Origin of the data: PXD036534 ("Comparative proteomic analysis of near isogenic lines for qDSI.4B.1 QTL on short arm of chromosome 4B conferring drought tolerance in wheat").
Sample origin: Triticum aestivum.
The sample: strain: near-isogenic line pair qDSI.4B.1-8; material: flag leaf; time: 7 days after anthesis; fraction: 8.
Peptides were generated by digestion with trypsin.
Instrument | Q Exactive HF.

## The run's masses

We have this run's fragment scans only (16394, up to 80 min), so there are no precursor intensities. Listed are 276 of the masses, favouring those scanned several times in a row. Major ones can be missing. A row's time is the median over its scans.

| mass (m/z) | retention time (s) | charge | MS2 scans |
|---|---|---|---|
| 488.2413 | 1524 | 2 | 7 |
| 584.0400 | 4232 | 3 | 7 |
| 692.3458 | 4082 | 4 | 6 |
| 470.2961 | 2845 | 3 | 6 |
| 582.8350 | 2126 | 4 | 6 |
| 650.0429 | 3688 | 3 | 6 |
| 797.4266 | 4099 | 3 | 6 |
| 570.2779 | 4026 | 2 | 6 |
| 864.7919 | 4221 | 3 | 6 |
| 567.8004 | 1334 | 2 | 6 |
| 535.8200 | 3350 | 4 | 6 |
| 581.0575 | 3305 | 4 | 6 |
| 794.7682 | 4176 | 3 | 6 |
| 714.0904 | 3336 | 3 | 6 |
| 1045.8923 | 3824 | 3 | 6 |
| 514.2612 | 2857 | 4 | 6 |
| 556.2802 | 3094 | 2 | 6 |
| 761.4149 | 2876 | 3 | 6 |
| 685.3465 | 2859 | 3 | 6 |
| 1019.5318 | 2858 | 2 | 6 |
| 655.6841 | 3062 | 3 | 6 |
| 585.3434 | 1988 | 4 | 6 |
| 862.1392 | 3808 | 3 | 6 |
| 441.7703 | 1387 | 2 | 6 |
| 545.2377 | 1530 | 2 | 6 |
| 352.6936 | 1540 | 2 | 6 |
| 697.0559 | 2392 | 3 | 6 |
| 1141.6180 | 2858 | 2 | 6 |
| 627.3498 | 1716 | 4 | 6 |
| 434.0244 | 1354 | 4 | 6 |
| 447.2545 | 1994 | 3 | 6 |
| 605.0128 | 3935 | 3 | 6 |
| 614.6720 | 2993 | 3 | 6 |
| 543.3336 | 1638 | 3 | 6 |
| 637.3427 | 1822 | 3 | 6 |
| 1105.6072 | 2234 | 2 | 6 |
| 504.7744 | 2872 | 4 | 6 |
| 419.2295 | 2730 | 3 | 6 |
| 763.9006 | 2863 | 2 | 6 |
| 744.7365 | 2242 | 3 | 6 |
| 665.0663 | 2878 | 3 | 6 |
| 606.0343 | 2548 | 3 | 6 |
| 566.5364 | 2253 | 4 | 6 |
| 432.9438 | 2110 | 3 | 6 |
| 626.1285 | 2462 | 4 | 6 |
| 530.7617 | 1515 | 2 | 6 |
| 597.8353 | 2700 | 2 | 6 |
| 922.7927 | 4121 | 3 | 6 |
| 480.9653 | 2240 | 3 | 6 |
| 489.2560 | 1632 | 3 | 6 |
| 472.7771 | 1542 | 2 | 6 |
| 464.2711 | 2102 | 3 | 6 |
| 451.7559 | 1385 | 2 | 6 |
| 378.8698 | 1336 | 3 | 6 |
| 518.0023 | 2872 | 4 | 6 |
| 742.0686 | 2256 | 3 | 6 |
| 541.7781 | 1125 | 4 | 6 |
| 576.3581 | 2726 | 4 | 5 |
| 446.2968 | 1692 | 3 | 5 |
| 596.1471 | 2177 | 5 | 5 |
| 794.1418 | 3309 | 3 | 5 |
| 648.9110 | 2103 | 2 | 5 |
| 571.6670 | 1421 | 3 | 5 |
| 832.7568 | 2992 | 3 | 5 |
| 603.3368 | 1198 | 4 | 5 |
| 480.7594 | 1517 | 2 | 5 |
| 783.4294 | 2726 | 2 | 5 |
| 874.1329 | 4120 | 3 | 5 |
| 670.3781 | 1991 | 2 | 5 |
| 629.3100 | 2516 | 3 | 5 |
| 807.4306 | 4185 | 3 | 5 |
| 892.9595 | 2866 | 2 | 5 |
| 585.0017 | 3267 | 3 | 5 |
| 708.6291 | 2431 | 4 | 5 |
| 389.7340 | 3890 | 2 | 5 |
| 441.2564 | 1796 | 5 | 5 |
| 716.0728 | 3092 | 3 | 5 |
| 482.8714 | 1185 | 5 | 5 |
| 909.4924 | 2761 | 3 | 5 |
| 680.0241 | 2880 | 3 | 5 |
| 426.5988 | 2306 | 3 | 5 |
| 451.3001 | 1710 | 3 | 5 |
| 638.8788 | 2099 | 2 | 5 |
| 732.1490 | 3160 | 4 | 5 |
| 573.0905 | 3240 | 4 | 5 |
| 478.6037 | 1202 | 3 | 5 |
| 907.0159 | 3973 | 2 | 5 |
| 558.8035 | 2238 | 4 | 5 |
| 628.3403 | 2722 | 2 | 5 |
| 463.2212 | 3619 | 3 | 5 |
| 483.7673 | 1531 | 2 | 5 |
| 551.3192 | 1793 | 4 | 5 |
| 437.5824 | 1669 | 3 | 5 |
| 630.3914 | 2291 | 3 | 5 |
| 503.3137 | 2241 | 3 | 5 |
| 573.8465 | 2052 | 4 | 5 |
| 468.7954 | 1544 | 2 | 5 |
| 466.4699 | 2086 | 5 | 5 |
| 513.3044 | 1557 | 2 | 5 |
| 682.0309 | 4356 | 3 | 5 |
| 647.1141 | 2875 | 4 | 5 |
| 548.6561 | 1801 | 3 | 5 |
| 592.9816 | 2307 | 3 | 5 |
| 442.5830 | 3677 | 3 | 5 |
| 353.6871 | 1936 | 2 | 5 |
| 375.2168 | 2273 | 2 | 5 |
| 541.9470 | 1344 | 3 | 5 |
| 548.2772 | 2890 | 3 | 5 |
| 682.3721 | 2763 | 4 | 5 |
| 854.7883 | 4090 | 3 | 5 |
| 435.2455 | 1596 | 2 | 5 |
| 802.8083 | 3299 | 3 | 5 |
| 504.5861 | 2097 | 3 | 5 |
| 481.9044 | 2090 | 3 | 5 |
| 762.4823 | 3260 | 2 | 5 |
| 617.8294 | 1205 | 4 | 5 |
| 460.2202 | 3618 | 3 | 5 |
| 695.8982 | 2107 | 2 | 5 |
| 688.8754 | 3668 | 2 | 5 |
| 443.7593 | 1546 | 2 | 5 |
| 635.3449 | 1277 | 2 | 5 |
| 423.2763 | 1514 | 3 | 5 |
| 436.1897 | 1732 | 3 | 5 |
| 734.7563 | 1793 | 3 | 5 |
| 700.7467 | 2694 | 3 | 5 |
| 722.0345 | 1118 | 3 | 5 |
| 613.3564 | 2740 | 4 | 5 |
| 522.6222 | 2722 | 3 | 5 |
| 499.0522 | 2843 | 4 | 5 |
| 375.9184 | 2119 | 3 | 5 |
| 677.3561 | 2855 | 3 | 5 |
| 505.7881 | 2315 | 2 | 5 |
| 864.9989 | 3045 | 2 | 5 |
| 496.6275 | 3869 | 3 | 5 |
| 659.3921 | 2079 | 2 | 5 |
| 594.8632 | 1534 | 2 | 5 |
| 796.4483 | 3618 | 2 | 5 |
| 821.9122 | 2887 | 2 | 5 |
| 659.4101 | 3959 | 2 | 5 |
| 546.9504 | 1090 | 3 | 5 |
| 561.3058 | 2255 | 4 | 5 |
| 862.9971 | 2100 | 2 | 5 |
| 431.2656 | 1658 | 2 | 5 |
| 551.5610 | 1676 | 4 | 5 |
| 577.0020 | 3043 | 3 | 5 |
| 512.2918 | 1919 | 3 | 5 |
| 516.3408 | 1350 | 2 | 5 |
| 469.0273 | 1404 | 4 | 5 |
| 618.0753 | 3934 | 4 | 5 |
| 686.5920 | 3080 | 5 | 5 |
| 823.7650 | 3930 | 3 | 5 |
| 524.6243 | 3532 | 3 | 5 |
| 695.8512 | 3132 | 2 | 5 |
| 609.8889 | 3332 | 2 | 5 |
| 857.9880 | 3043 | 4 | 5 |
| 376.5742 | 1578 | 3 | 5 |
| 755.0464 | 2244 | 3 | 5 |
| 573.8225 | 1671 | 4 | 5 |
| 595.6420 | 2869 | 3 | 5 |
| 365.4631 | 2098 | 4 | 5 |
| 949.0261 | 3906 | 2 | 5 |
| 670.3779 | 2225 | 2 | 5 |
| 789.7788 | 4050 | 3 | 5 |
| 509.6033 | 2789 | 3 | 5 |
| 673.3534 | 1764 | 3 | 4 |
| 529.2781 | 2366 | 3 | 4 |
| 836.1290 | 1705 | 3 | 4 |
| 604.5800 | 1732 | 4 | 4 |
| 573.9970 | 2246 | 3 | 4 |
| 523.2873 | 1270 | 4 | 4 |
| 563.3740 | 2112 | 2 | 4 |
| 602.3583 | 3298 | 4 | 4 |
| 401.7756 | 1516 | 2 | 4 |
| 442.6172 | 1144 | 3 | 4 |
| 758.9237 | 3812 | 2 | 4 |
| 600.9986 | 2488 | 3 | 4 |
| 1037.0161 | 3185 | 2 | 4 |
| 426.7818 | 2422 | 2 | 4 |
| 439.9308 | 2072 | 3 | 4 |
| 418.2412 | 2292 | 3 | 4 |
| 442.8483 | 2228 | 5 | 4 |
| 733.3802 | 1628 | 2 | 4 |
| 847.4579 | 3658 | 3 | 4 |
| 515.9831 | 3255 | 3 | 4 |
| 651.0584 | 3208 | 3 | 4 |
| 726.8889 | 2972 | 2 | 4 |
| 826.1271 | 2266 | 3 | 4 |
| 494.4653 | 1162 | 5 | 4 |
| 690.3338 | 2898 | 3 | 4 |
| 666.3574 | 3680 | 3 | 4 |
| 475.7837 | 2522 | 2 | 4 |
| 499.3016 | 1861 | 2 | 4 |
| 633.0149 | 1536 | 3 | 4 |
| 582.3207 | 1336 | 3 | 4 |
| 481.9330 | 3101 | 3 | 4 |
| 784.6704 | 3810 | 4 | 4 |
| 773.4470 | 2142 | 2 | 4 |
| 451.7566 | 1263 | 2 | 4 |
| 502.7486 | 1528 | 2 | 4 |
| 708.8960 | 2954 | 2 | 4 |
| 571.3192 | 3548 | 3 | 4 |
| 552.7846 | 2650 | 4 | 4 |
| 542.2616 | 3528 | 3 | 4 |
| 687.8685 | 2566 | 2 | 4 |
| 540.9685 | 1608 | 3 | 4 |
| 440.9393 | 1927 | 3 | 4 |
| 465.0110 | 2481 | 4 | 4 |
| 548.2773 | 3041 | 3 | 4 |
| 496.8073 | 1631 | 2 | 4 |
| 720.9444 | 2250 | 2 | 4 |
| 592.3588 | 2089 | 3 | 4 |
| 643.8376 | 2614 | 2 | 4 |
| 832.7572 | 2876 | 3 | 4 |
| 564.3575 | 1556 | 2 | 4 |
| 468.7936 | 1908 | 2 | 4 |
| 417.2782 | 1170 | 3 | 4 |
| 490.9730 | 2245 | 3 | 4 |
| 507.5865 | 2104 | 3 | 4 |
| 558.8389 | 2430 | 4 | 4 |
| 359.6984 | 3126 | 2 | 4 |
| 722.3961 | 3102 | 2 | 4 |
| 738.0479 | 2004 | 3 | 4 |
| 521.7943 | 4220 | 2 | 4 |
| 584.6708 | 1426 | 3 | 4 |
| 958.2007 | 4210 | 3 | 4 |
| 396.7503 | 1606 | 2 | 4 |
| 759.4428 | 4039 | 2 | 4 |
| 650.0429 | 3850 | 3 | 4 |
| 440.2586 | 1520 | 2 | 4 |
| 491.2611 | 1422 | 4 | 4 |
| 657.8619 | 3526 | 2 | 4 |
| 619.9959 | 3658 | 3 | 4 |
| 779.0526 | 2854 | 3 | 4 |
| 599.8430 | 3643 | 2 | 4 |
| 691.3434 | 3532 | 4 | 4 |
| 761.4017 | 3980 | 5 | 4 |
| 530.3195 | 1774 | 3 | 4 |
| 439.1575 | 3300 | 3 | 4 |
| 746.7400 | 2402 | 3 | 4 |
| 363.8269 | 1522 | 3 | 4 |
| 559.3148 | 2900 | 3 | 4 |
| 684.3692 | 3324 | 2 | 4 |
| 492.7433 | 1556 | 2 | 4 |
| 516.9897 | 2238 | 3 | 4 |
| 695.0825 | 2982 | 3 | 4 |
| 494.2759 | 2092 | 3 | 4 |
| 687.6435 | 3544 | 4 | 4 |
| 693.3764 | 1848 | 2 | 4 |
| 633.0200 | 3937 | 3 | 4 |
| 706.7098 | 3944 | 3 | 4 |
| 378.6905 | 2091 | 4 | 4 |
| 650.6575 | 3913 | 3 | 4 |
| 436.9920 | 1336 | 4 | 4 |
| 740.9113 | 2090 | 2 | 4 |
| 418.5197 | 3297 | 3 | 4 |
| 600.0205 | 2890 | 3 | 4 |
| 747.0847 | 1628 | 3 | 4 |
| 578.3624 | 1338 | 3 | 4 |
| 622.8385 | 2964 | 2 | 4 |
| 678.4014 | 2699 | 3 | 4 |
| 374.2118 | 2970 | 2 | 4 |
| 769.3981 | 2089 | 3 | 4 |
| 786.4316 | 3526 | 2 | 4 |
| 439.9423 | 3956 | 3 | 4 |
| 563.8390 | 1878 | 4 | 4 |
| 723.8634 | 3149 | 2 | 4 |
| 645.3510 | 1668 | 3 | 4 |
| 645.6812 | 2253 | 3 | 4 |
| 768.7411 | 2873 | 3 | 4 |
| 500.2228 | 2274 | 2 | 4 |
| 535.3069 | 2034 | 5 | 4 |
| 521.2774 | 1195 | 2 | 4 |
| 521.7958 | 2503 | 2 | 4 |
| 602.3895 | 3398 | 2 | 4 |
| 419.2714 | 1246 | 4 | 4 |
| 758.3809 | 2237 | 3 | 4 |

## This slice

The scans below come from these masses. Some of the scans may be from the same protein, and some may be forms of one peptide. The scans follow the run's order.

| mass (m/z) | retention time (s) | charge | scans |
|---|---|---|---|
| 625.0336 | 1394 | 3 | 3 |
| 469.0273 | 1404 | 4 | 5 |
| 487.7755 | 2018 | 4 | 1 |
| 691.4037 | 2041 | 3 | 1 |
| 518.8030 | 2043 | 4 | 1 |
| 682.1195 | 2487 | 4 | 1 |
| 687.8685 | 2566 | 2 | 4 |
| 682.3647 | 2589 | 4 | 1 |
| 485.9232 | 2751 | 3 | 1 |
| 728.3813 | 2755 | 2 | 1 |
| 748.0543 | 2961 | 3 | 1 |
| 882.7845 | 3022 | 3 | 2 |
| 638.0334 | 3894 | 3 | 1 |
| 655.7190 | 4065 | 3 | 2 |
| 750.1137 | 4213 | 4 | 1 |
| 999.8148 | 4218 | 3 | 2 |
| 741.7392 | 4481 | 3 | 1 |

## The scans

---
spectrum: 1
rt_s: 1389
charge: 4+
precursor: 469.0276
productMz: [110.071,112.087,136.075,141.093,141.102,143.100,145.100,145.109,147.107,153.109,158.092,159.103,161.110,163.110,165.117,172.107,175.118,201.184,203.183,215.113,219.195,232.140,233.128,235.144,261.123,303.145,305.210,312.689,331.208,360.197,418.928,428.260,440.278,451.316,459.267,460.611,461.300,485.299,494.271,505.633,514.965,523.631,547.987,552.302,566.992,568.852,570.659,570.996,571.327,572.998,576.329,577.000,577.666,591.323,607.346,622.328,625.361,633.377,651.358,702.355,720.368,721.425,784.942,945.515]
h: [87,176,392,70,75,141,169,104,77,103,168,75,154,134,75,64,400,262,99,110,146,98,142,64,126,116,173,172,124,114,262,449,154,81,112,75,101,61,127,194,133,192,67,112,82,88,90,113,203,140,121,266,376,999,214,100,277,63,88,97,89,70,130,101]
Match: [iTRAQ8plex]-YRPK[iTRAQ8plex]EPYVGR (confidence 0.99)
Source protein: Ferredoxin--NADP reductase, chloroplastic (CFC21_081415, A0A9R1I3B8)
Interpreted peaks:
imm. R-17	112.087
imm. Y	136.075
y1-17	158.092
y1	175.118
y2-17	215.113
y2	232.140
internal PY-28	233.128
internal PY	261.123
whole tag	305.210
b2^2	312.689
y3	331.208
b5^3	428.260
a1	440.278
b6^3	460.611
y4	494.271
b7^3	514.965
b8^3	547.987
b9^3	566.992
b4-17^2	568.852
y5	591.323
b2-17	607.346
y8^2	625.361
b5-17^2	633.377
y6-18	702.355
y6	720.368
b3	721.425

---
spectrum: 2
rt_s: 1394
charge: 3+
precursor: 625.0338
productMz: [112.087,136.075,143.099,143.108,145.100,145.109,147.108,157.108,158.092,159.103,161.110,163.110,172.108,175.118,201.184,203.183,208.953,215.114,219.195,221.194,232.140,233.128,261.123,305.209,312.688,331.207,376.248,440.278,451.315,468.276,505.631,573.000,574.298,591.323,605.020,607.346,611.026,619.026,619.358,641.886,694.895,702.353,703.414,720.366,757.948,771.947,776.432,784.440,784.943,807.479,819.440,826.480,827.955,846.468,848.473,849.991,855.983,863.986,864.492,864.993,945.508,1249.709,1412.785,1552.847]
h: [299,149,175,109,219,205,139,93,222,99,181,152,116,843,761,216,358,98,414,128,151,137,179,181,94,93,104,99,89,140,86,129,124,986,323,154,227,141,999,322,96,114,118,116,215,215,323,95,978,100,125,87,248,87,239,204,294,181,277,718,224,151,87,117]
The same neutral mass as scan 1, in a different charge state and at about the same time. Recurring here: that scan's b2^2, y1, y2, y3, y5 and y6.
Match: [iTRAQ8plex]-YRPK[iTRAQ8plex]EPYVGR (confidence 0.99)
Source protein: Ferredoxin--NADP reductase, chloroplastic (CFC21_081415, A0A9R1I3B8)
Interpreted peaks:
imm. R-17	112.087
imm. Y	136.075
y1-18	157.108
y1-17	158.092
y1	175.118
y2-17	215.114
y2	232.140
b2^2	312.688
y3	331.207
a1	440.278
b1	468.276
y5-17	574.298
y5	591.323
b2-17	607.346
precursor-18^3	619.026
precursor-17^3	619.358
b5^2	641.886
y9-17^2	694.895
y6-18	702.353
y9^2	703.414
y6	720.366
b7^2	771.947
b9^2	849.991
y8	1249.709

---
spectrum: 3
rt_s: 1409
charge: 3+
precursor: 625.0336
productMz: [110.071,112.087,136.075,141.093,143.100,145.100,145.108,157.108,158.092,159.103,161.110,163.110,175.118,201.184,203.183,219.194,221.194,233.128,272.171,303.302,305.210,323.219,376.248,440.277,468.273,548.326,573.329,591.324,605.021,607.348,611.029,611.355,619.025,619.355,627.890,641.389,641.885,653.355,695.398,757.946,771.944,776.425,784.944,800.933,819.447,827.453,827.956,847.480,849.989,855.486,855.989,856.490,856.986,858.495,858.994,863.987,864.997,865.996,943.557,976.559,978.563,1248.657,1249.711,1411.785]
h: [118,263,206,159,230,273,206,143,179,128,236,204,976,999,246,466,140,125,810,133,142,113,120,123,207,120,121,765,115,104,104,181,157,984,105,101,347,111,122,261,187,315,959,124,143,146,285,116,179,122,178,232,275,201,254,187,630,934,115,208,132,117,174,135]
The same precursor as scan 2 and at about the same time. The peaks in common include scan 2's b1, b5^2, b7^2, b9^2, y1, y5 and y8.
Match: [iTRAQ8plex]-YRPK[iTRAQ8plex]EPYVGR (confidence 0.98)
Source protein: Ferredoxin--NADP reductase, chloroplastic (CFC21_081415, A0A9R1I3B8)
Interpreted peaks:
imm. R-17	112.087
imm. Y	136.075
y1-18	157.108
y1-17	158.092
y1	175.118
whole tag	305.210
a1	440.277
b1	468.273
y5	591.324
b2-17	607.348
precursor-18^3	619.025
precursor-17^3	619.355
b5^2	641.885
b7^2	771.944
b9^2	849.989
y8	1249.711

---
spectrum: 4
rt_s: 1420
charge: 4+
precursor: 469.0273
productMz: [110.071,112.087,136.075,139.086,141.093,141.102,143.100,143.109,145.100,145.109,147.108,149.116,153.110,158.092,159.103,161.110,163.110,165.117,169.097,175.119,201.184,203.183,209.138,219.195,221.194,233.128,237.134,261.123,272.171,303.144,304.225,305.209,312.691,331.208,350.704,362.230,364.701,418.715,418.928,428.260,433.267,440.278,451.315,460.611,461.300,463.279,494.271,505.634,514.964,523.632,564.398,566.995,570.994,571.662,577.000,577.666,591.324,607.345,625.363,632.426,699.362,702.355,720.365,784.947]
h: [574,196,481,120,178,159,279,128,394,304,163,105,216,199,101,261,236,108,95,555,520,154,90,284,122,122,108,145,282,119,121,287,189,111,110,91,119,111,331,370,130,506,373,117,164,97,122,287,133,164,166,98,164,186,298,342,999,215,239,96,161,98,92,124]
The same neutral mass as scan 2, at another charge and at about the same time. Shared peaks include that scan's b2^2, y1, y3, y5 and y6.
Match: [iTRAQ8plex]-YRPK[iTRAQ8plex]EPYVGR (confidence 0.99)
Source protein: Ferredoxin--NADP reductase, chloroplastic (CFC21_081415, A0A9R1I3B8)
Interpreted peaks:
imm. R-17	112.087
imm. Y	136.075
y1-17	158.092
y1	175.119
whole tag	305.209
b2^2	312.691
y3	331.208
b5^3	428.260
a1	440.278
b6^3	460.611
y4	494.271
b7^3	514.964
b9^3	566.995
y5	591.324
b2-17	607.345
y8^2	625.363
y6-18	702.355
y6	720.365

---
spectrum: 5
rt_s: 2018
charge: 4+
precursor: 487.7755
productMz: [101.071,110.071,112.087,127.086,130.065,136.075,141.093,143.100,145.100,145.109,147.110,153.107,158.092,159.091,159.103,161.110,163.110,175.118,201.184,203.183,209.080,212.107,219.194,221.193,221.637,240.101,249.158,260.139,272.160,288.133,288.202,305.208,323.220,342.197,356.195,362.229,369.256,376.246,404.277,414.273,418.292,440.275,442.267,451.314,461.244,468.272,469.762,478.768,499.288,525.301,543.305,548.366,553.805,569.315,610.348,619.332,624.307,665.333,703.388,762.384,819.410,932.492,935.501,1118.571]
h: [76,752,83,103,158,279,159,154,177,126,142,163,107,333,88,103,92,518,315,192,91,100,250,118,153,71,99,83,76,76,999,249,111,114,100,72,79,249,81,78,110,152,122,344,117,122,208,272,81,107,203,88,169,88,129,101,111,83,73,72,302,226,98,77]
Match: [iTRAQ8plex]-HTWIGPPQRPADLR (confidence 0.99)
Source protein: Glutaredoxin domain-containing protein (A0A3B6KGG9)
Interpreted peaks:
imm. Q	101.071
imm. H	110.071
imm. R-17	112.087
y1-17	158.092
imm. W	159.091
y1	175.118
b1^2	221.637
b2^2	272.160
y2	288.202
b3-18^2	356.195
a1	414.273
b1	442.267
y9^2	525.301
y10^2	553.805
y11^2	610.348
internal PQRPAD	665.333
y12^2	703.388
y8-17	935.501

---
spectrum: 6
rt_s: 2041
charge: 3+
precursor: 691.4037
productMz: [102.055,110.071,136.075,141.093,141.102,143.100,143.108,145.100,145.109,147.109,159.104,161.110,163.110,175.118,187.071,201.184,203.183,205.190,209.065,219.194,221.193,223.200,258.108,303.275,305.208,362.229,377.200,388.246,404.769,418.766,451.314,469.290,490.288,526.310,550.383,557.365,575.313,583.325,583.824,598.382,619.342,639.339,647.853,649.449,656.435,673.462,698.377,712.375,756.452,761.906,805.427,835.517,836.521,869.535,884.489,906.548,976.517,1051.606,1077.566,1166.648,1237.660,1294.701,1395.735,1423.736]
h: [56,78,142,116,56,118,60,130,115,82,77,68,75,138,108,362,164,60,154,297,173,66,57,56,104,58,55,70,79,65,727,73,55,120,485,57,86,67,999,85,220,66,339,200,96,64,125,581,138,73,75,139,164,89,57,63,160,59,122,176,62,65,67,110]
Match: [iTRAQ8plex]-RLVYTNDAGEVVK[iTRAQ8plex] (confidence 0.99)
Source protein: Ferredoxin--NADP reductase, chloroplastic (CFC21_081415, A0A9R1I3B8)
Interpreted peaks:
imm. E	102.055
imm. Y	136.075
internal DA	187.071
internal AGE	258.108
b4^2	418.766
y1	451.314
b5^2	469.290
b6^2	526.310
y2	550.383
b2-17	557.365
b7-17^2	575.313
b7^2	583.824
b8^2	619.342
b9-17^2	639.339
b9^2	647.853
y3	649.449
b3-17	656.435
b3	673.462
b10^2	712.375
b11^2	761.906
y5	835.517
b4	836.521
y6	906.548
b6	1051.606
b7	1166.648
b8	1237.660
b9	1294.701
b10	1423.736

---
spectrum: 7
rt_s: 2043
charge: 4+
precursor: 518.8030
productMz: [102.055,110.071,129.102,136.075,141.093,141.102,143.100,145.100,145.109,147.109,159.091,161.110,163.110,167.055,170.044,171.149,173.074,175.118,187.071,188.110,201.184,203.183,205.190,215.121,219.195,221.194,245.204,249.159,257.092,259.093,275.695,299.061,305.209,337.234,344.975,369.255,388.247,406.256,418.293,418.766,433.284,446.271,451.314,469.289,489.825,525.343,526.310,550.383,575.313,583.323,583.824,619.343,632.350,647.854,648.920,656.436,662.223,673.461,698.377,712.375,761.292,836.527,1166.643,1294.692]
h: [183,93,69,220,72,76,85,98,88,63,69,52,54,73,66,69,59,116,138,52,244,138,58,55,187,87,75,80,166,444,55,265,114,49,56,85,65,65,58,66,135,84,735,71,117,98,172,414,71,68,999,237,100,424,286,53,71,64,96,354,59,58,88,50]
Same neutral mass as scan 6, at another charge and at about the same time. The peaks in common include scan 6's b7, b7^2, b8^2, b9, b9^2, b10^2, y1 and y2.
Match: [iTRAQ8plex]-RLVYTNDAGEVVK[iTRAQ8plex] (confidence 0.99)
Source protein: Ferredoxin--NADP reductase, chloroplastic (CFC21_081415, A0A9R1I3B8)
Interpreted peaks:
imm. E	102.055
imm. Y	136.075
internal DA	187.071
y2^2	275.695
whole tag	305.209
b3^2	337.234
b4^2	418.766
y1	451.314
b5^2	469.289
b6^2	526.310
y2	550.383
b7-17^2	575.313
b7^2	583.824
b8^2	619.343
b9^2	647.854
b3-17	656.436
b3	673.461
b10^2	712.375
b4	836.527
b7	1166.643
b9	1294.692

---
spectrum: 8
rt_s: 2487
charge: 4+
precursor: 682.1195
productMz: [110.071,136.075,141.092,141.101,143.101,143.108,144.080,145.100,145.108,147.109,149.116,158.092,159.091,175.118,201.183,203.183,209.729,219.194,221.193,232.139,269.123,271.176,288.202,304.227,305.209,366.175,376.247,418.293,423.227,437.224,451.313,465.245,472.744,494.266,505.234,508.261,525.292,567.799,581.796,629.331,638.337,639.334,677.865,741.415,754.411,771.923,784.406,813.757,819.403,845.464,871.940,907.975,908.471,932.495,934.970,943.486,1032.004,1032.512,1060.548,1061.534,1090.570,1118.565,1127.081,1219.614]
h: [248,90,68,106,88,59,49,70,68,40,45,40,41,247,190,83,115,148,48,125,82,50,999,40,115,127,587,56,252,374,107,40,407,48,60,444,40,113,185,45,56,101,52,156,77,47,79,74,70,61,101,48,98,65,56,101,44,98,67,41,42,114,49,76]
Relative to scan 5, this peptide measures about 777.38 Da heavier. The peaks in common include that scan's y1, y2 and y9^2.
Match: [iTRAQ8plex]-APPGNVAGNHTWIGPPQRPADLR (confidence 0.90)
Source protein: Glutaredoxin domain-containing protein (A0A3B6KGG9)
Interpreted peaks:
imm. H	110.071
y1-17	158.092
imm. W	159.091
y1	175.118
internal PGN	269.123
y2-17	271.176
y2	288.202
whole tag	305.209
internal PPGN	366.175
b1	376.247
internal PPGNV	465.245
y9^2	525.292
y17^3	629.331
precursor-17^4	677.865
b5	741.415
y16^2	907.975
y16^2 isotope	908.471
y17-17^2	934.970
y17^2	943.486
y21-17^2	1118.565
y21^2	1127.081
b21^2	1219.614

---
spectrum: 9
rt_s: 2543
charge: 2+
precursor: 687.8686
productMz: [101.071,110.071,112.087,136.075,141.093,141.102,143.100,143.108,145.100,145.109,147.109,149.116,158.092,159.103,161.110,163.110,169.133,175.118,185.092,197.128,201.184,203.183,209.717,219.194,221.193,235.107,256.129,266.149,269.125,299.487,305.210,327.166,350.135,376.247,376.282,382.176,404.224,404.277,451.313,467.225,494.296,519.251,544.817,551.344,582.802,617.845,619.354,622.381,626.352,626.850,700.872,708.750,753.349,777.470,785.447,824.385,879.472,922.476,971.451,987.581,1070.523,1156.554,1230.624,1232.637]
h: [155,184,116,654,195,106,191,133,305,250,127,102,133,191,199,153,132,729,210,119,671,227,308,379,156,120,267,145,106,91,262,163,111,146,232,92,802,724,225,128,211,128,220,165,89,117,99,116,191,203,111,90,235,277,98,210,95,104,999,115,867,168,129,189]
Match: [iTRAQ8plex]-VFAYADTQR (confidence 0.99)
Source protein: Catalase (CAT3, A0A3B6QCE4)
Interpreted peaks:
imm. Q	101.071
imm. R-17	112.087
imm. Y	136.075
y1-17	158.092
y1	175.118
whole tag	305.210
internal YAD	350.135
a1	376.282
internal FAY	382.176
y3	404.224
b1	404.277
y4	519.251
b2	551.344
b3	622.381
y6	753.349
b4	785.447
y7	824.385
y8	971.451

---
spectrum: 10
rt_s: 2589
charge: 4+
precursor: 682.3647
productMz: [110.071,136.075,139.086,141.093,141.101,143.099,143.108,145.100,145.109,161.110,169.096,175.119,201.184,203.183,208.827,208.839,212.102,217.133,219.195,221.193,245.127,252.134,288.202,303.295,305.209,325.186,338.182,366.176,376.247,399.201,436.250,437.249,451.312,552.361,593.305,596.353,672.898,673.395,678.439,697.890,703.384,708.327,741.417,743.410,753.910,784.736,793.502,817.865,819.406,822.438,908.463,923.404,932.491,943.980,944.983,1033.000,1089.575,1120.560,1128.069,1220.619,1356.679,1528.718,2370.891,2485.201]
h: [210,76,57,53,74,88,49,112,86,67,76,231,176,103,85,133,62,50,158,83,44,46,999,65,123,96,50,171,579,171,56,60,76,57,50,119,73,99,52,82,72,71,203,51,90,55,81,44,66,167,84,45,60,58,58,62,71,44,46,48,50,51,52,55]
Relative to scan 8, the neutral mass is about 0.98 Da heavier. Recurring here: scan 8's b1, b5, y1 and y2. Shifted by that mass, divided by the ion's charge: that scan's y16^2 to 908.463, y17^2 to 943.980.
Match: [iTRAQ8plex]-APPGNVAGN[Deamidated]HTWIGPPQRPADLR (confidence 0.85)
Source protein: Glutaredoxin domain-containing protein (A0A3B6KGG9)
Interpreted peaks:
imm. H	110.071
internal PA-28	141.101
internal PA	169.096
y1	175.119
internal PPG	252.134
y2	288.202
whole tag	305.209
internal PPGN	366.176
b1	376.247
y12^2	703.384
b5	741.417
y13^2	753.910
y14^2	822.438
y16^2	908.463
y17^2	943.980
y10-17	1089.575
b10	1220.619

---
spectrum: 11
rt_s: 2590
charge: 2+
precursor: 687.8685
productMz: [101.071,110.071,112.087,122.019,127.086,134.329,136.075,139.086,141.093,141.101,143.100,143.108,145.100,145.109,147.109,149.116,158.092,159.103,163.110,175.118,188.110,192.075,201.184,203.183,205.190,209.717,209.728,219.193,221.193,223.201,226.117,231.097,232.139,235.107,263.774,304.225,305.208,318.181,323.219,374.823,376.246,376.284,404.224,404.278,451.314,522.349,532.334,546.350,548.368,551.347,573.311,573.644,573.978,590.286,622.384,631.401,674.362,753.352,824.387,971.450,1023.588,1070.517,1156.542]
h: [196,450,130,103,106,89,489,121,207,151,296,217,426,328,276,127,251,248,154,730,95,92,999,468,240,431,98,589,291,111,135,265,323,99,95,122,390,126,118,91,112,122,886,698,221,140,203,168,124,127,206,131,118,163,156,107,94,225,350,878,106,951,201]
Same precursor as scan 9. Recurring here: scan 9's b1, b2, b3, y1, y3, y6, y7 and y8.
Match: [iTRAQ8plex]-VFAYADTQR (confidence 0.99)
Source protein: Catalase (CAT3, A0A3B6QCE4)
Interpreted peaks:
imm. Q	101.071
imm. R-17	112.087
imm. Y	136.075
y1-17	158.092
y1	175.118
a1	376.284
y3	404.224
b1	404.278
b2	551.347
y5	590.286
b3	622.384
y6	753.352
y7	824.387
y8	971.450

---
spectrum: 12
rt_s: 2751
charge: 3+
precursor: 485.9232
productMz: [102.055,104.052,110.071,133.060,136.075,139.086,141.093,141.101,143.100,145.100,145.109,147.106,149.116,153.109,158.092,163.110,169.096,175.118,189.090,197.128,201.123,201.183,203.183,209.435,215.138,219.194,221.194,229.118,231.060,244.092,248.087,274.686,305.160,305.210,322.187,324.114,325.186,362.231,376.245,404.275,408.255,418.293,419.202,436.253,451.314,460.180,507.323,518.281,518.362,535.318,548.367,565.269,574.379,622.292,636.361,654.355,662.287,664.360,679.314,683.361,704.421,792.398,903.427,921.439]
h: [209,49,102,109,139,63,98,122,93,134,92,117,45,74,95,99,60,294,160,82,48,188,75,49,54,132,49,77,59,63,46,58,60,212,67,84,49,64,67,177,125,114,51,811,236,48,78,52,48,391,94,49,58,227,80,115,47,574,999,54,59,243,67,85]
Match: [iTRAQ8plex]-MVEIGGENFR (confidence 0.99)
Source protein: Ferredoxin--NADP reductase, chloroplastic (CFC21_081415, A0A9R1I3B8)
Interpreted peaks:
imm. E	102.055
imm. M	104.052
y1-17	158.092
y1	175.118
internal VE-28	201.123
internal VE	229.118
internal EN	244.092
y2-17	305.160
whole tag	305.210
y2	322.187
a1	408.255
y3-17	419.202
b1	436.253
a2	507.323
b2	535.318
y4	565.269
y5	622.292
a3	636.361
y6-17	662.287
b3	664.360
y6	679.314
y7	792.398
y8-18	903.427
y8	921.439

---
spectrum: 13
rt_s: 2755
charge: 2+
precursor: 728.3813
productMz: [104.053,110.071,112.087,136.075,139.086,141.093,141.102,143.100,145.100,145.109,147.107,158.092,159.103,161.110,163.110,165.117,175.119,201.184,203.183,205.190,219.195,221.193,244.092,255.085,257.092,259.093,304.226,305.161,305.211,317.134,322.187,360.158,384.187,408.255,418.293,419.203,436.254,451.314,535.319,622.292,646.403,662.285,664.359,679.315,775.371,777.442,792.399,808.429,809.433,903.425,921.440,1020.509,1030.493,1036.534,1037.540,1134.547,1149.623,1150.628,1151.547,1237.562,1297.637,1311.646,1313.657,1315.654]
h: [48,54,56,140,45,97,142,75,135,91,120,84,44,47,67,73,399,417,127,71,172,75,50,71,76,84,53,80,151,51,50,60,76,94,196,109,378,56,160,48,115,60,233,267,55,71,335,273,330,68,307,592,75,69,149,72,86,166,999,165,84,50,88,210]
The same neutral mass as scan 12, in a different charge state and at about the same time. Recurring here: scan 12's b2, b3, y1, y2, y5, y6, y7 and y8.
Match: [iTRAQ8plex]-MVEIGGENFR (confidence 0.99)
Source protein: Ferredoxin--NADP reductase, chloroplastic (CFC21_081415, A0A9R1I3B8)
Interpreted peaks:
imm. M	104.053
imm. R-17	112.087
y1-17	158.092
y1	175.119
internal GGE	244.092
y2-17	305.161
whole tag	305.211
y2	322.187
a1	408.255
y3-17	419.203
b1	436.254
b2	535.319
y5	622.292
y6-17	662.285
b3	664.359
y6	679.315
y7-17	775.371
b4	777.442
y7	792.399
y8-18	903.425
y8	921.440
y9	1020.509

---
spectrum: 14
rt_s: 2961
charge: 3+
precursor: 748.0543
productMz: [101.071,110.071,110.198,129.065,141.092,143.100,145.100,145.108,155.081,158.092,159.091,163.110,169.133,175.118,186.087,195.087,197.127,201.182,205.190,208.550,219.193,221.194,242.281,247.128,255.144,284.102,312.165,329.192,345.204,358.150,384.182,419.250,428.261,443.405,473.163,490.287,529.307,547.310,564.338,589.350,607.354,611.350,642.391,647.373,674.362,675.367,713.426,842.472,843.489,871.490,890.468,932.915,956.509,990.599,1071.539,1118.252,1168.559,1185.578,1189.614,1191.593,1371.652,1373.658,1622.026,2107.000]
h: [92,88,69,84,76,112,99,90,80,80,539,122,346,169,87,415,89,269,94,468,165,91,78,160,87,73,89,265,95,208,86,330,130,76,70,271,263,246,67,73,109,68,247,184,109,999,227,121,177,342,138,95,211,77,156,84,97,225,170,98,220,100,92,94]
Match: [iTRAQ8plex]-NAGQPVWNDNEALTVGPR (confidence 0.99)
Source protein: Catalase (CAT3, A0A3B6QCE4)
Interpreted peaks:
imm. Q	101.071
internal AG	129.065
internal GP	155.081
y1-17	158.092
imm. W	159.091
internal PV-28	169.133
y1	175.118
internal GQ	186.087
internal PV	197.127
y2-17	255.144
y3-17	312.165
y3	329.192
b1	419.250
y4	428.261
internal NDNE	473.163
b2	490.287
y5	529.307
b3	547.310
y6	642.391
a4	647.373
b4	675.367
y7	713.426
y8	842.472
a6	843.489
b6	871.490
y9	956.509
y10	1071.539
y11-17	1168.559
y11	1185.578
y12	1371.652

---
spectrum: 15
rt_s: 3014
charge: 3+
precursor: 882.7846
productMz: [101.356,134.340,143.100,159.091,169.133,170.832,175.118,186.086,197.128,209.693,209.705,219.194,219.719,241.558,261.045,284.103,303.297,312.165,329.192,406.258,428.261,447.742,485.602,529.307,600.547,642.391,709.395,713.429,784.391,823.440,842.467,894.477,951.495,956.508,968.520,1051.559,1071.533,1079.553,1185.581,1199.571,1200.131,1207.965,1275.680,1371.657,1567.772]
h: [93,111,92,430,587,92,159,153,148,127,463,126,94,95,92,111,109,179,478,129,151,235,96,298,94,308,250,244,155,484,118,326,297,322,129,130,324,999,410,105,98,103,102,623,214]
Against scan 14, the neutral mass is about 404.19 Da heavier. Recurring here: scan 14's y5, y6, y7, y8, y9, y10, y11 and y12. Shifted by that mass: that scan's b1 to 823.440 (b5 here), b2 to 894.477 (b6 here), b3 to 951.495 (b7 here), b4 to 1079.553 (b8 here), b6 to 1275.680 (b10 here).
Match: [iTRAQ8plex]-TTTTNAGQPVWNDNEALTVGPR (confidence 0.99)
Source protein: Catalase (CAT3, A0A3B6QCE4)
Interpreted peaks:
imm. W	159.091
internal PV-28	169.133
y1	175.118
internal NA	186.086
internal PV	197.128
y3-17	312.165
y3	329.192
b1	406.258
y4	428.261
y5	529.307
y6	642.391
b4	709.395
y7	713.429
y14^2	784.391
b5	823.440
y8	842.467
b6	894.477
b7	951.495
y9	956.508
a8	1051.559
y10	1071.533
b8	1079.553
y11	1185.581
b10	1275.680
y12	1371.657
y14	1567.772

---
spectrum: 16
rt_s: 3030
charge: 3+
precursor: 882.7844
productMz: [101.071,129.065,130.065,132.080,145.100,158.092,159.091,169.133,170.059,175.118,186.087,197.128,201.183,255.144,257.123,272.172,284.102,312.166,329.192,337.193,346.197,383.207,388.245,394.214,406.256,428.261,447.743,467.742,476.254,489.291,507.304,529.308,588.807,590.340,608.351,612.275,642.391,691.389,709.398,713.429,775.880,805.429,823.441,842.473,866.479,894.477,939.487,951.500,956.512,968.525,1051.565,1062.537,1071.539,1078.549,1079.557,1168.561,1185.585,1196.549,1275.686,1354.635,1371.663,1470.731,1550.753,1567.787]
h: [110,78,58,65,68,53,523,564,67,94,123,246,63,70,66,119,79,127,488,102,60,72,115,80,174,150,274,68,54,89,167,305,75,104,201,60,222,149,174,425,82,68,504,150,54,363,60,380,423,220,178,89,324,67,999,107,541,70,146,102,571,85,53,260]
The same precursor as scan 15 and at about the same time. Recurring here: that scan's y6, y7, y8, y9, y10, y11, y12 and y14.
Match: [iTRAQ8plex]-TTTTNAGQPVWNDNEALTVGPR (confidence 0.99)
Source protein: Catalase (CAT3, A0A3B6QCE4)
Interpreted peaks:
imm. Q	101.071
internal AG	129.065
y1-17	158.092
imm. W	159.091
internal PV-28	169.133
y1	175.118
internal NA	186.087
internal PV	197.128
y2-17	255.144
internal AGQ	257.123
y2	272.172
y3-17	312.166
y3	329.192
internal PVW	383.207
b1	406.256
y4	428.261
b2-18	489.291
b2	507.304
y5	529.308
b3-18	590.340
b3	608.351
internal PVWND	612.275
y6	642.391
b4-18	691.389
b4	709.398
y7	713.429
y14-17^2	775.880
b5-18	805.429
b5	823.441
y8	842.473
b6	894.477
y9-17	939.487
b7	951.500
y9	956.512
a8	1051.565
b8-17	1062.537
y10	1071.539
b8	1079.557
y11-17	1168.561
y11	1185.585
b10	1275.686
y12-17	1354.635
y12	1371.663
y13	1470.731
y14-17	1550.753
y14	1567.787

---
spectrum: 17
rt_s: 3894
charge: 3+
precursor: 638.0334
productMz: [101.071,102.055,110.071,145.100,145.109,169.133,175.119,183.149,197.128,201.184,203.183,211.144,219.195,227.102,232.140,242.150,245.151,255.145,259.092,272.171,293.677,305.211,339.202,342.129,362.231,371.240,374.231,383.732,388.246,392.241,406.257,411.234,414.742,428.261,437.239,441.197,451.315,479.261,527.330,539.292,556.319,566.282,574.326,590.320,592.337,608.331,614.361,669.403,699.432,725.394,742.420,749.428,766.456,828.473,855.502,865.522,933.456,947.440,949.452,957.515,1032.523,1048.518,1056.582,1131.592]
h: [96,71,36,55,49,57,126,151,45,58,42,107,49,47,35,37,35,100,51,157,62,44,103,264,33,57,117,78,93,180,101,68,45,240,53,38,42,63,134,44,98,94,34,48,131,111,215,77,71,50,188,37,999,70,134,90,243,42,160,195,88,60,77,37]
Match: [iTRAQ8plex]-TWPEDLVPLQPVGR selected as M+1 (confidence 0.90)
Source protein: Catalase (CAT3, A0A3B6QCE4)
Interpreted peaks:
imm. Q	101.071
imm. E	102.055
y1	175.119
y2	232.140
whole tag	305.211
internal PLQ	339.202
internal PED	342.129
y7^2	383.732
b1	406.257
y4-17	411.234
y4	428.261
y5-17	539.292
y5	556.319
b2-18	574.326
b2	592.337
y6	669.403
y7-17	749.428
y7	766.456
y8	865.522
b5	933.456
Looks chimeric with: [iTRAQ8plex]-SPPIEEVIQSGVVPR [z=3] - y2 272.171, y3 371.240, y5 527.330, y6 614.361, b4 699.432, y7 742.420, b5 828.473, y8 855.502, b6 957.515, b7 1056.582

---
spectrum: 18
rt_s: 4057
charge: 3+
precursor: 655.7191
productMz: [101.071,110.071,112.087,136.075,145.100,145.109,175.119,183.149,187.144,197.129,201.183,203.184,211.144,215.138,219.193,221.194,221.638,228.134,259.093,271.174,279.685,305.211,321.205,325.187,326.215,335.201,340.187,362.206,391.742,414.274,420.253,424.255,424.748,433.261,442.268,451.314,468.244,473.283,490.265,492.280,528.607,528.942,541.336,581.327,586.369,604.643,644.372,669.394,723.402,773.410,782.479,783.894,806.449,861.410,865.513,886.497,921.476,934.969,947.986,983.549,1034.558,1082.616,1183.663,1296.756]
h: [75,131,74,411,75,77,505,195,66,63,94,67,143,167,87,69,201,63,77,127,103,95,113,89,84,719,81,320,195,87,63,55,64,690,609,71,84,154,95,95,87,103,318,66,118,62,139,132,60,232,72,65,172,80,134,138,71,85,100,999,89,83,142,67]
Match: [iTRAQ8plex]-HVQLTVPLEQLIDR (confidence 0.99)
Source protein: Glutaredoxin domain-containing protein (A0A3B6KGG9)
Interpreted peaks:
imm. Q	101.071
imm. H	110.071
imm. R-17	112.087
y1	175.119
internal PL-28	183.149
internal LT-28	187.144
internal VP	197.129
internal PL	211.144
internal LT	215.138
b1^2	221.638
internal VQ	228.134
b2^2	271.174
whole tag	305.211
b3^2	335.201
internal PLE	340.187
b4^2	391.742
a1	414.274
b5-18^2	433.261
b1	442.268
internal PLEQ	468.244
y8^2	492.280
b2	541.336
internal PLEQL	581.327
y5	644.372
b3	669.394
y6	773.410
b4	782.479
b5-18	865.513
y7	886.497
y8	983.549
y9	1082.616
y10	1183.663
y11	1296.756

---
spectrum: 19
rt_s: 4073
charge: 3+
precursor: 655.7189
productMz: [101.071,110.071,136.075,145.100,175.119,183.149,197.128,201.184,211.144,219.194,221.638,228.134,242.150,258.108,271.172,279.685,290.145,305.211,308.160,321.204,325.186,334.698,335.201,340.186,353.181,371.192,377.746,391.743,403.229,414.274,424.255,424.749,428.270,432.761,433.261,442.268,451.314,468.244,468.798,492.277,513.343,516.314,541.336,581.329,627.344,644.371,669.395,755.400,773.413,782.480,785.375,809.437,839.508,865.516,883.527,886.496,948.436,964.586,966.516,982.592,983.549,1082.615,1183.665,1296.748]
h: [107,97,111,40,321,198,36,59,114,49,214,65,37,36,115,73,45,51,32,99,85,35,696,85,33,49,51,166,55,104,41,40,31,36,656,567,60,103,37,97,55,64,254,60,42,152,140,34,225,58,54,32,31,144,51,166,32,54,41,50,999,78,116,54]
Same precursor as scan 18 and at about the same time. Recurring here: scan 18's y5, y6, y7, y8, y8^2, y9, y10 and y11.
Match: [iTRAQ8plex]-HVQLTVPLEQLIDR (confidence 0.99)
Source protein: Glutaredoxin domain-containing protein (A0A3B6KGG9)
Interpreted peaks:
imm. Q	101.071
imm. H	110.071
y1	175.119
internal PL-28	183.149
internal VP	197.128
internal PL	211.144
b1^2	221.638
internal VQ	228.134
internal QL	242.150
internal EQ	258.108
b2^2	271.172
y2	290.145
whole tag	305.211
b3^2	335.201
internal PLE	340.186
internal LEQ-18	353.181
internal LEQ	371.192
b4^2	391.743
y3	403.229
a1	414.274
b5-18^2	433.261
b1	442.268
internal PLEQ	468.244
y8^2	492.277
a2	513.343
y4	516.314
b2	541.336
internal PLEQL	581.329
y5-17	627.344
y5	644.371
b3	669.395
y6-18	755.400
y6	773.413
b4	782.480
b5-18	865.516
b5	883.527
y7	886.496
b6-18	964.586
y8-17	966.516
b6	982.592
y8	983.549
y9	1082.615
y10	1183.665
y11	1296.748

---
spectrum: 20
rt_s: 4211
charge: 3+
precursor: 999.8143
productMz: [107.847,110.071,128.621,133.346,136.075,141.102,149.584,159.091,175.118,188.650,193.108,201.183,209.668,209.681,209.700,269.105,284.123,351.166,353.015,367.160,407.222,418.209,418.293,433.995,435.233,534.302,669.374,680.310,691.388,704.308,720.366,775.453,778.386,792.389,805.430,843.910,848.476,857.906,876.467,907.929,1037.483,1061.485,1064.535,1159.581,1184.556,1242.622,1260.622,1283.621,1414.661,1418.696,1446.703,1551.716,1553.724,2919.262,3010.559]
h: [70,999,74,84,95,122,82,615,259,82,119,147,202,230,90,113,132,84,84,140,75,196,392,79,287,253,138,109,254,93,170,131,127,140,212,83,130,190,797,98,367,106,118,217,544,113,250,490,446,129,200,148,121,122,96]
Match: [iTRAQ8plex]-LTGDNAPGETWHMVFSTEGEVPYR (confidence 0.99)
Source protein: Ferredoxin--NADP reductase, chloroplastic (CFC21_081415, A0A9R1I3B8)
Interpreted peaks:
imm. H	110.071
imm. Y	136.075
imm. W	159.091
y1	175.118
internal HM	269.105
internal PGE	284.123
y3-17	418.209
b1	418.293
y3	435.233
y4	534.302
b4	691.388
y6	720.366
b12^2	792.389
b5	805.430
a6	848.476
b13^2	857.906
b6	876.467
y9	1037.483
y18^2	1061.485
b9	1159.581
y10	1184.556
b10-18	1242.622
b10	1260.622
y11	1283.621
y12	1414.661
b11	1446.703
y13	1551.716

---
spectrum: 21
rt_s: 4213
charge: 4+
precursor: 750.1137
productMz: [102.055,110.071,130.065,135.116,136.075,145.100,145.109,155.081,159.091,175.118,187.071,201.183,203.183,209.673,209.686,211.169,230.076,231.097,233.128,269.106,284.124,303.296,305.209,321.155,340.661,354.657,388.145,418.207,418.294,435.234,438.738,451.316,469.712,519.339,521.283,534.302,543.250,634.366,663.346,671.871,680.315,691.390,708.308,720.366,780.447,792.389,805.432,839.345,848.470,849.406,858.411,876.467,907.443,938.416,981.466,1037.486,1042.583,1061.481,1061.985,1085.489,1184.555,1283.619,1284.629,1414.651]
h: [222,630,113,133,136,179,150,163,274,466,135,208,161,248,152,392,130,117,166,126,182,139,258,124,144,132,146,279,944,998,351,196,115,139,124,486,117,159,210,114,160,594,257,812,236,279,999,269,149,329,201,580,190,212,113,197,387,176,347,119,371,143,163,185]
Same neutral mass as scan 20, in a different charge state and at about the same time. Recurring here: scan 20's y3, y4, y6, y9, y10, y11, y12 and y18^2.
Match: [iTRAQ8plex]-LTGDNAPGETWHMVFSTEGEVPYR (confidence 0.99)
Source protein: Ferredoxin--NADP reductase, chloroplastic (CFC21_081415, A0A9R1I3B8)
Interpreted peaks:
imm. E	102.055
imm. H	110.071
imm. Y	136.075
internal PG	155.081
imm. W	159.091
y1	175.118
internal GE	187.071
internal DN	230.076
internal ET	231.097
internal HM	269.106
internal PGE	284.124
y2-17	321.155
internal TGDN	388.145
y3-17	418.207
b1	418.294
y3	435.234
b2	519.339
y4	534.302
y5	663.346
b4	691.390
internal PGETWH	708.308
y6	720.366
b12^2	792.389
b5	805.432
a6	848.470
y7	849.406
b6	876.467
b14^2	907.443
y9	1037.486
y18^2	1061.481
y18^2 isotope	1061.985
y10	1184.555
y11	1283.619
y11 isotope	1284.629
y12	1414.651

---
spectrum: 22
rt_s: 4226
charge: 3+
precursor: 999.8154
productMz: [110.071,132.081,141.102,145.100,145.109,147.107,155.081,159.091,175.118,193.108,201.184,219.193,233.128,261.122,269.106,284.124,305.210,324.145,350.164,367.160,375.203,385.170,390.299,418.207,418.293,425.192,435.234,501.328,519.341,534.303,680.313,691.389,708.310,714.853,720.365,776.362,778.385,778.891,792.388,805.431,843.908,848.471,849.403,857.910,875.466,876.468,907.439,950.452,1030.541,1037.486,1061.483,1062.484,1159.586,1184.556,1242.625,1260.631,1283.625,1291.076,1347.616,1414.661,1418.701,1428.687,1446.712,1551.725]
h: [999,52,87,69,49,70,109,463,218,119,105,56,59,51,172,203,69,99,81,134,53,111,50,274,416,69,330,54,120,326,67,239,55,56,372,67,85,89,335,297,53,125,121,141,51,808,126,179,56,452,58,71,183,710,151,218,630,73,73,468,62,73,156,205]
The same neutral mass as scan 21, at another charge and at about the same time. Shared peaks include scan 21's y4, y6, y7, y9, y10, y11, y12 and y18^2.
Match: [iTRAQ8plex]-LTGDNAPGETWHMVFSTEGEVPYR (confidence 0.99)
Source protein: Ferredoxin--NADP reductase, chloroplastic (CFC21_081415, A0A9R1I3B8)
Interpreted peaks:
imm. H	110.071
internal PG	155.081
imm. W	159.091
y1	175.118
internal PY-28	233.128
internal PY	261.122
internal HM	269.106
internal PGE	284.124
whole tag	305.210
internal WH	324.145
internal PGET	385.170
a1	390.299
y3-17	418.207
b1	418.293
internal TWH	425.192
y3	435.234
b2-18	501.328
b2	519.341
y4	534.303
b4	691.389
internal PGETWH	708.310
y6	720.365
y13^2	776.362
b12^2	792.388
b5	805.431
a6	848.471
y7	849.403
b13^2	857.910
b6	876.468
b14^2	907.439
y8	950.452
b8	1030.541
y9	1037.486
y18^2	1061.483
b9	1159.586
y10	1184.556
b10-18	1242.625
b10	1260.631
y11	1283.625
y12	1414.661
b11-18	1428.687
b11	1446.712
y13	1551.725

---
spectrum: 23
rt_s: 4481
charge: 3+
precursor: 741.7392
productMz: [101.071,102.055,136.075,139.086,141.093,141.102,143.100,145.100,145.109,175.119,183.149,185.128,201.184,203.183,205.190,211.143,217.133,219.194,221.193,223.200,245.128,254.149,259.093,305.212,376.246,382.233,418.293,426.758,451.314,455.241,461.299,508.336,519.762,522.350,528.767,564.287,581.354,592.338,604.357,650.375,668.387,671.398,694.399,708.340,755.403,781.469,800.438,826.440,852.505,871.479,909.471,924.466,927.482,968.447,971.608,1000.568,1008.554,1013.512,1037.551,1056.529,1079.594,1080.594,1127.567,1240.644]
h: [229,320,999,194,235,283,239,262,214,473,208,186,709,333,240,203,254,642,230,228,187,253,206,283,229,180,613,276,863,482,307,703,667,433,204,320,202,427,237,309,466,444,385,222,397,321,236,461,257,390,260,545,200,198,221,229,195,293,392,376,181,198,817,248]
Match: [iTRAQ8plex]-LYSIASSALGDFGDAK[iTRAQ8plex] (confidence 0.99)
Source protein: a variant or close relative of Ferredoxin--NADP reductase, chloroplastic (CFC21_081415, A0A9R1I3B8)
Interpreted peaks:
imm. Y	136.075
whole tag	305.212
b1	418.293
y1	451.314
y2	522.350
b2	581.354
b3-18	650.375
b3	668.387
y4	694.399
b4	781.469
b5	852.505
b7-18	1008.554
y7	1013.512
b8-18	1079.594
b8-18 isotope	1080.594

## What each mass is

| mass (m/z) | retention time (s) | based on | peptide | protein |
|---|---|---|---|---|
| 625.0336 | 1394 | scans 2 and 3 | [iTRAQ8plex]-YRPK[iTRAQ8plex]EPYVGR | Ferredoxin--NADP reductase, chloroplastic (A0A9R1I3B8) |
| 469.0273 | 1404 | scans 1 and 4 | [iTRAQ8plex]-YRPK[iTRAQ8plex]EPYVGR | Ferredoxin--NADP reductase, chloroplastic (A0A9R1I3B8) |
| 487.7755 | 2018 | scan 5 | [iTRAQ8plex]-HTWIGPPQRPADLR | Glutaredoxin domain-containing protein (A0A3B6KGG9) |
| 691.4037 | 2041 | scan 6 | [iTRAQ8plex]-RLVYTNDAGEVVK[iTRAQ8plex] | Ferredoxin--NADP reductase, chloroplastic (A0A9R1I3B8) |
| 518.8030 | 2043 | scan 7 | [iTRAQ8plex]-RLVYTNDAGEVVK[iTRAQ8plex] | Ferredoxin--NADP reductase, chloroplastic (A0A9R1I3B8) |
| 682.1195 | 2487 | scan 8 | [iTRAQ8plex]-APPGNVAGNHTWIGPPQRPADLR | Glutaredoxin domain-containing protein (A0A3B6KGG9) |
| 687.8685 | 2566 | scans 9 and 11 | [iTRAQ8plex]-VFAYADTQR | CAT3 |
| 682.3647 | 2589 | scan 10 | [iTRAQ8plex]-APPGNVAGN[Deamidated]HTWIGPPQRPADLR | Glutaredoxin domain-containing protein (A0A3B6KGG9) |
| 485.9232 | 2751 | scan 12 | [iTRAQ8plex]-MVEIGGENFR | Ferredoxin--NADP reductase, chloroplastic (A0A9R1I3B8) |
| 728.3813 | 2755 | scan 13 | [iTRAQ8plex]-MVEIGGENFR | Ferredoxin--NADP reductase, chloroplastic (A0A9R1I3B8) |
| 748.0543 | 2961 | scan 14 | [iTRAQ8plex]-NAGQPVWNDNEALTVGPR | CAT3 |
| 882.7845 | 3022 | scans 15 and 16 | [iTRAQ8plex]-TTTTNAGQPVWNDNEALTVGPR | CAT3 |
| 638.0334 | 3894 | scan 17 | [iTRAQ8plex]-TWPEDLVPLQPVGR selected as M+1 | CAT3 |
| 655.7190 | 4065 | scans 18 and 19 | [iTRAQ8plex]-HVQLTVPLEQLIDR | Glutaredoxin domain-containing protein (A0A3B6KGG9) |
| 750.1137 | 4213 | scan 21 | [iTRAQ8plex]-LTGDNAPGETWHMVFSTEGEVPYR | Ferredoxin--NADP reductase, chloroplastic (A0A9R1I3B8) |
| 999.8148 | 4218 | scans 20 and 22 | [iTRAQ8plex]-LTGDNAPGETWHMVFSTEGEVPYR | Ferredoxin--NADP reductase, chloroplastic (A0A9R1I3B8) |
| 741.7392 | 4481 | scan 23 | [iTRAQ8plex]-LYSIASSALGDFGDAK[iTRAQ8plex] | a variant or close relative of Ferredoxin--NADP reductase, chloroplastic (A0A9R1I3B8) |

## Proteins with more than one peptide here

- Scans 1, 2, 3, 4, 6, 7, 12, 13, 20, 21, 22 and 23: 5 peptides of Ferredoxin--NADP reductase, chloroplastic (CFC21_081415, A0A9R1I3B8) or of its close relatives.
- Scans 5, 8, 10, 18 and 19: 3 peptides of Glutaredoxin domain-containing protein (A0A3B6KGG9). These scans cover residues 253-275 and 281-294 of its 389 residues.
- Scans 9, 11, 14, 15, 16 and 17: 4 peptides of Catalase (CAT3, A0A3B6QCE4). These scans cover residues 16-37, 292-305 and 345-353 of its 494 residues.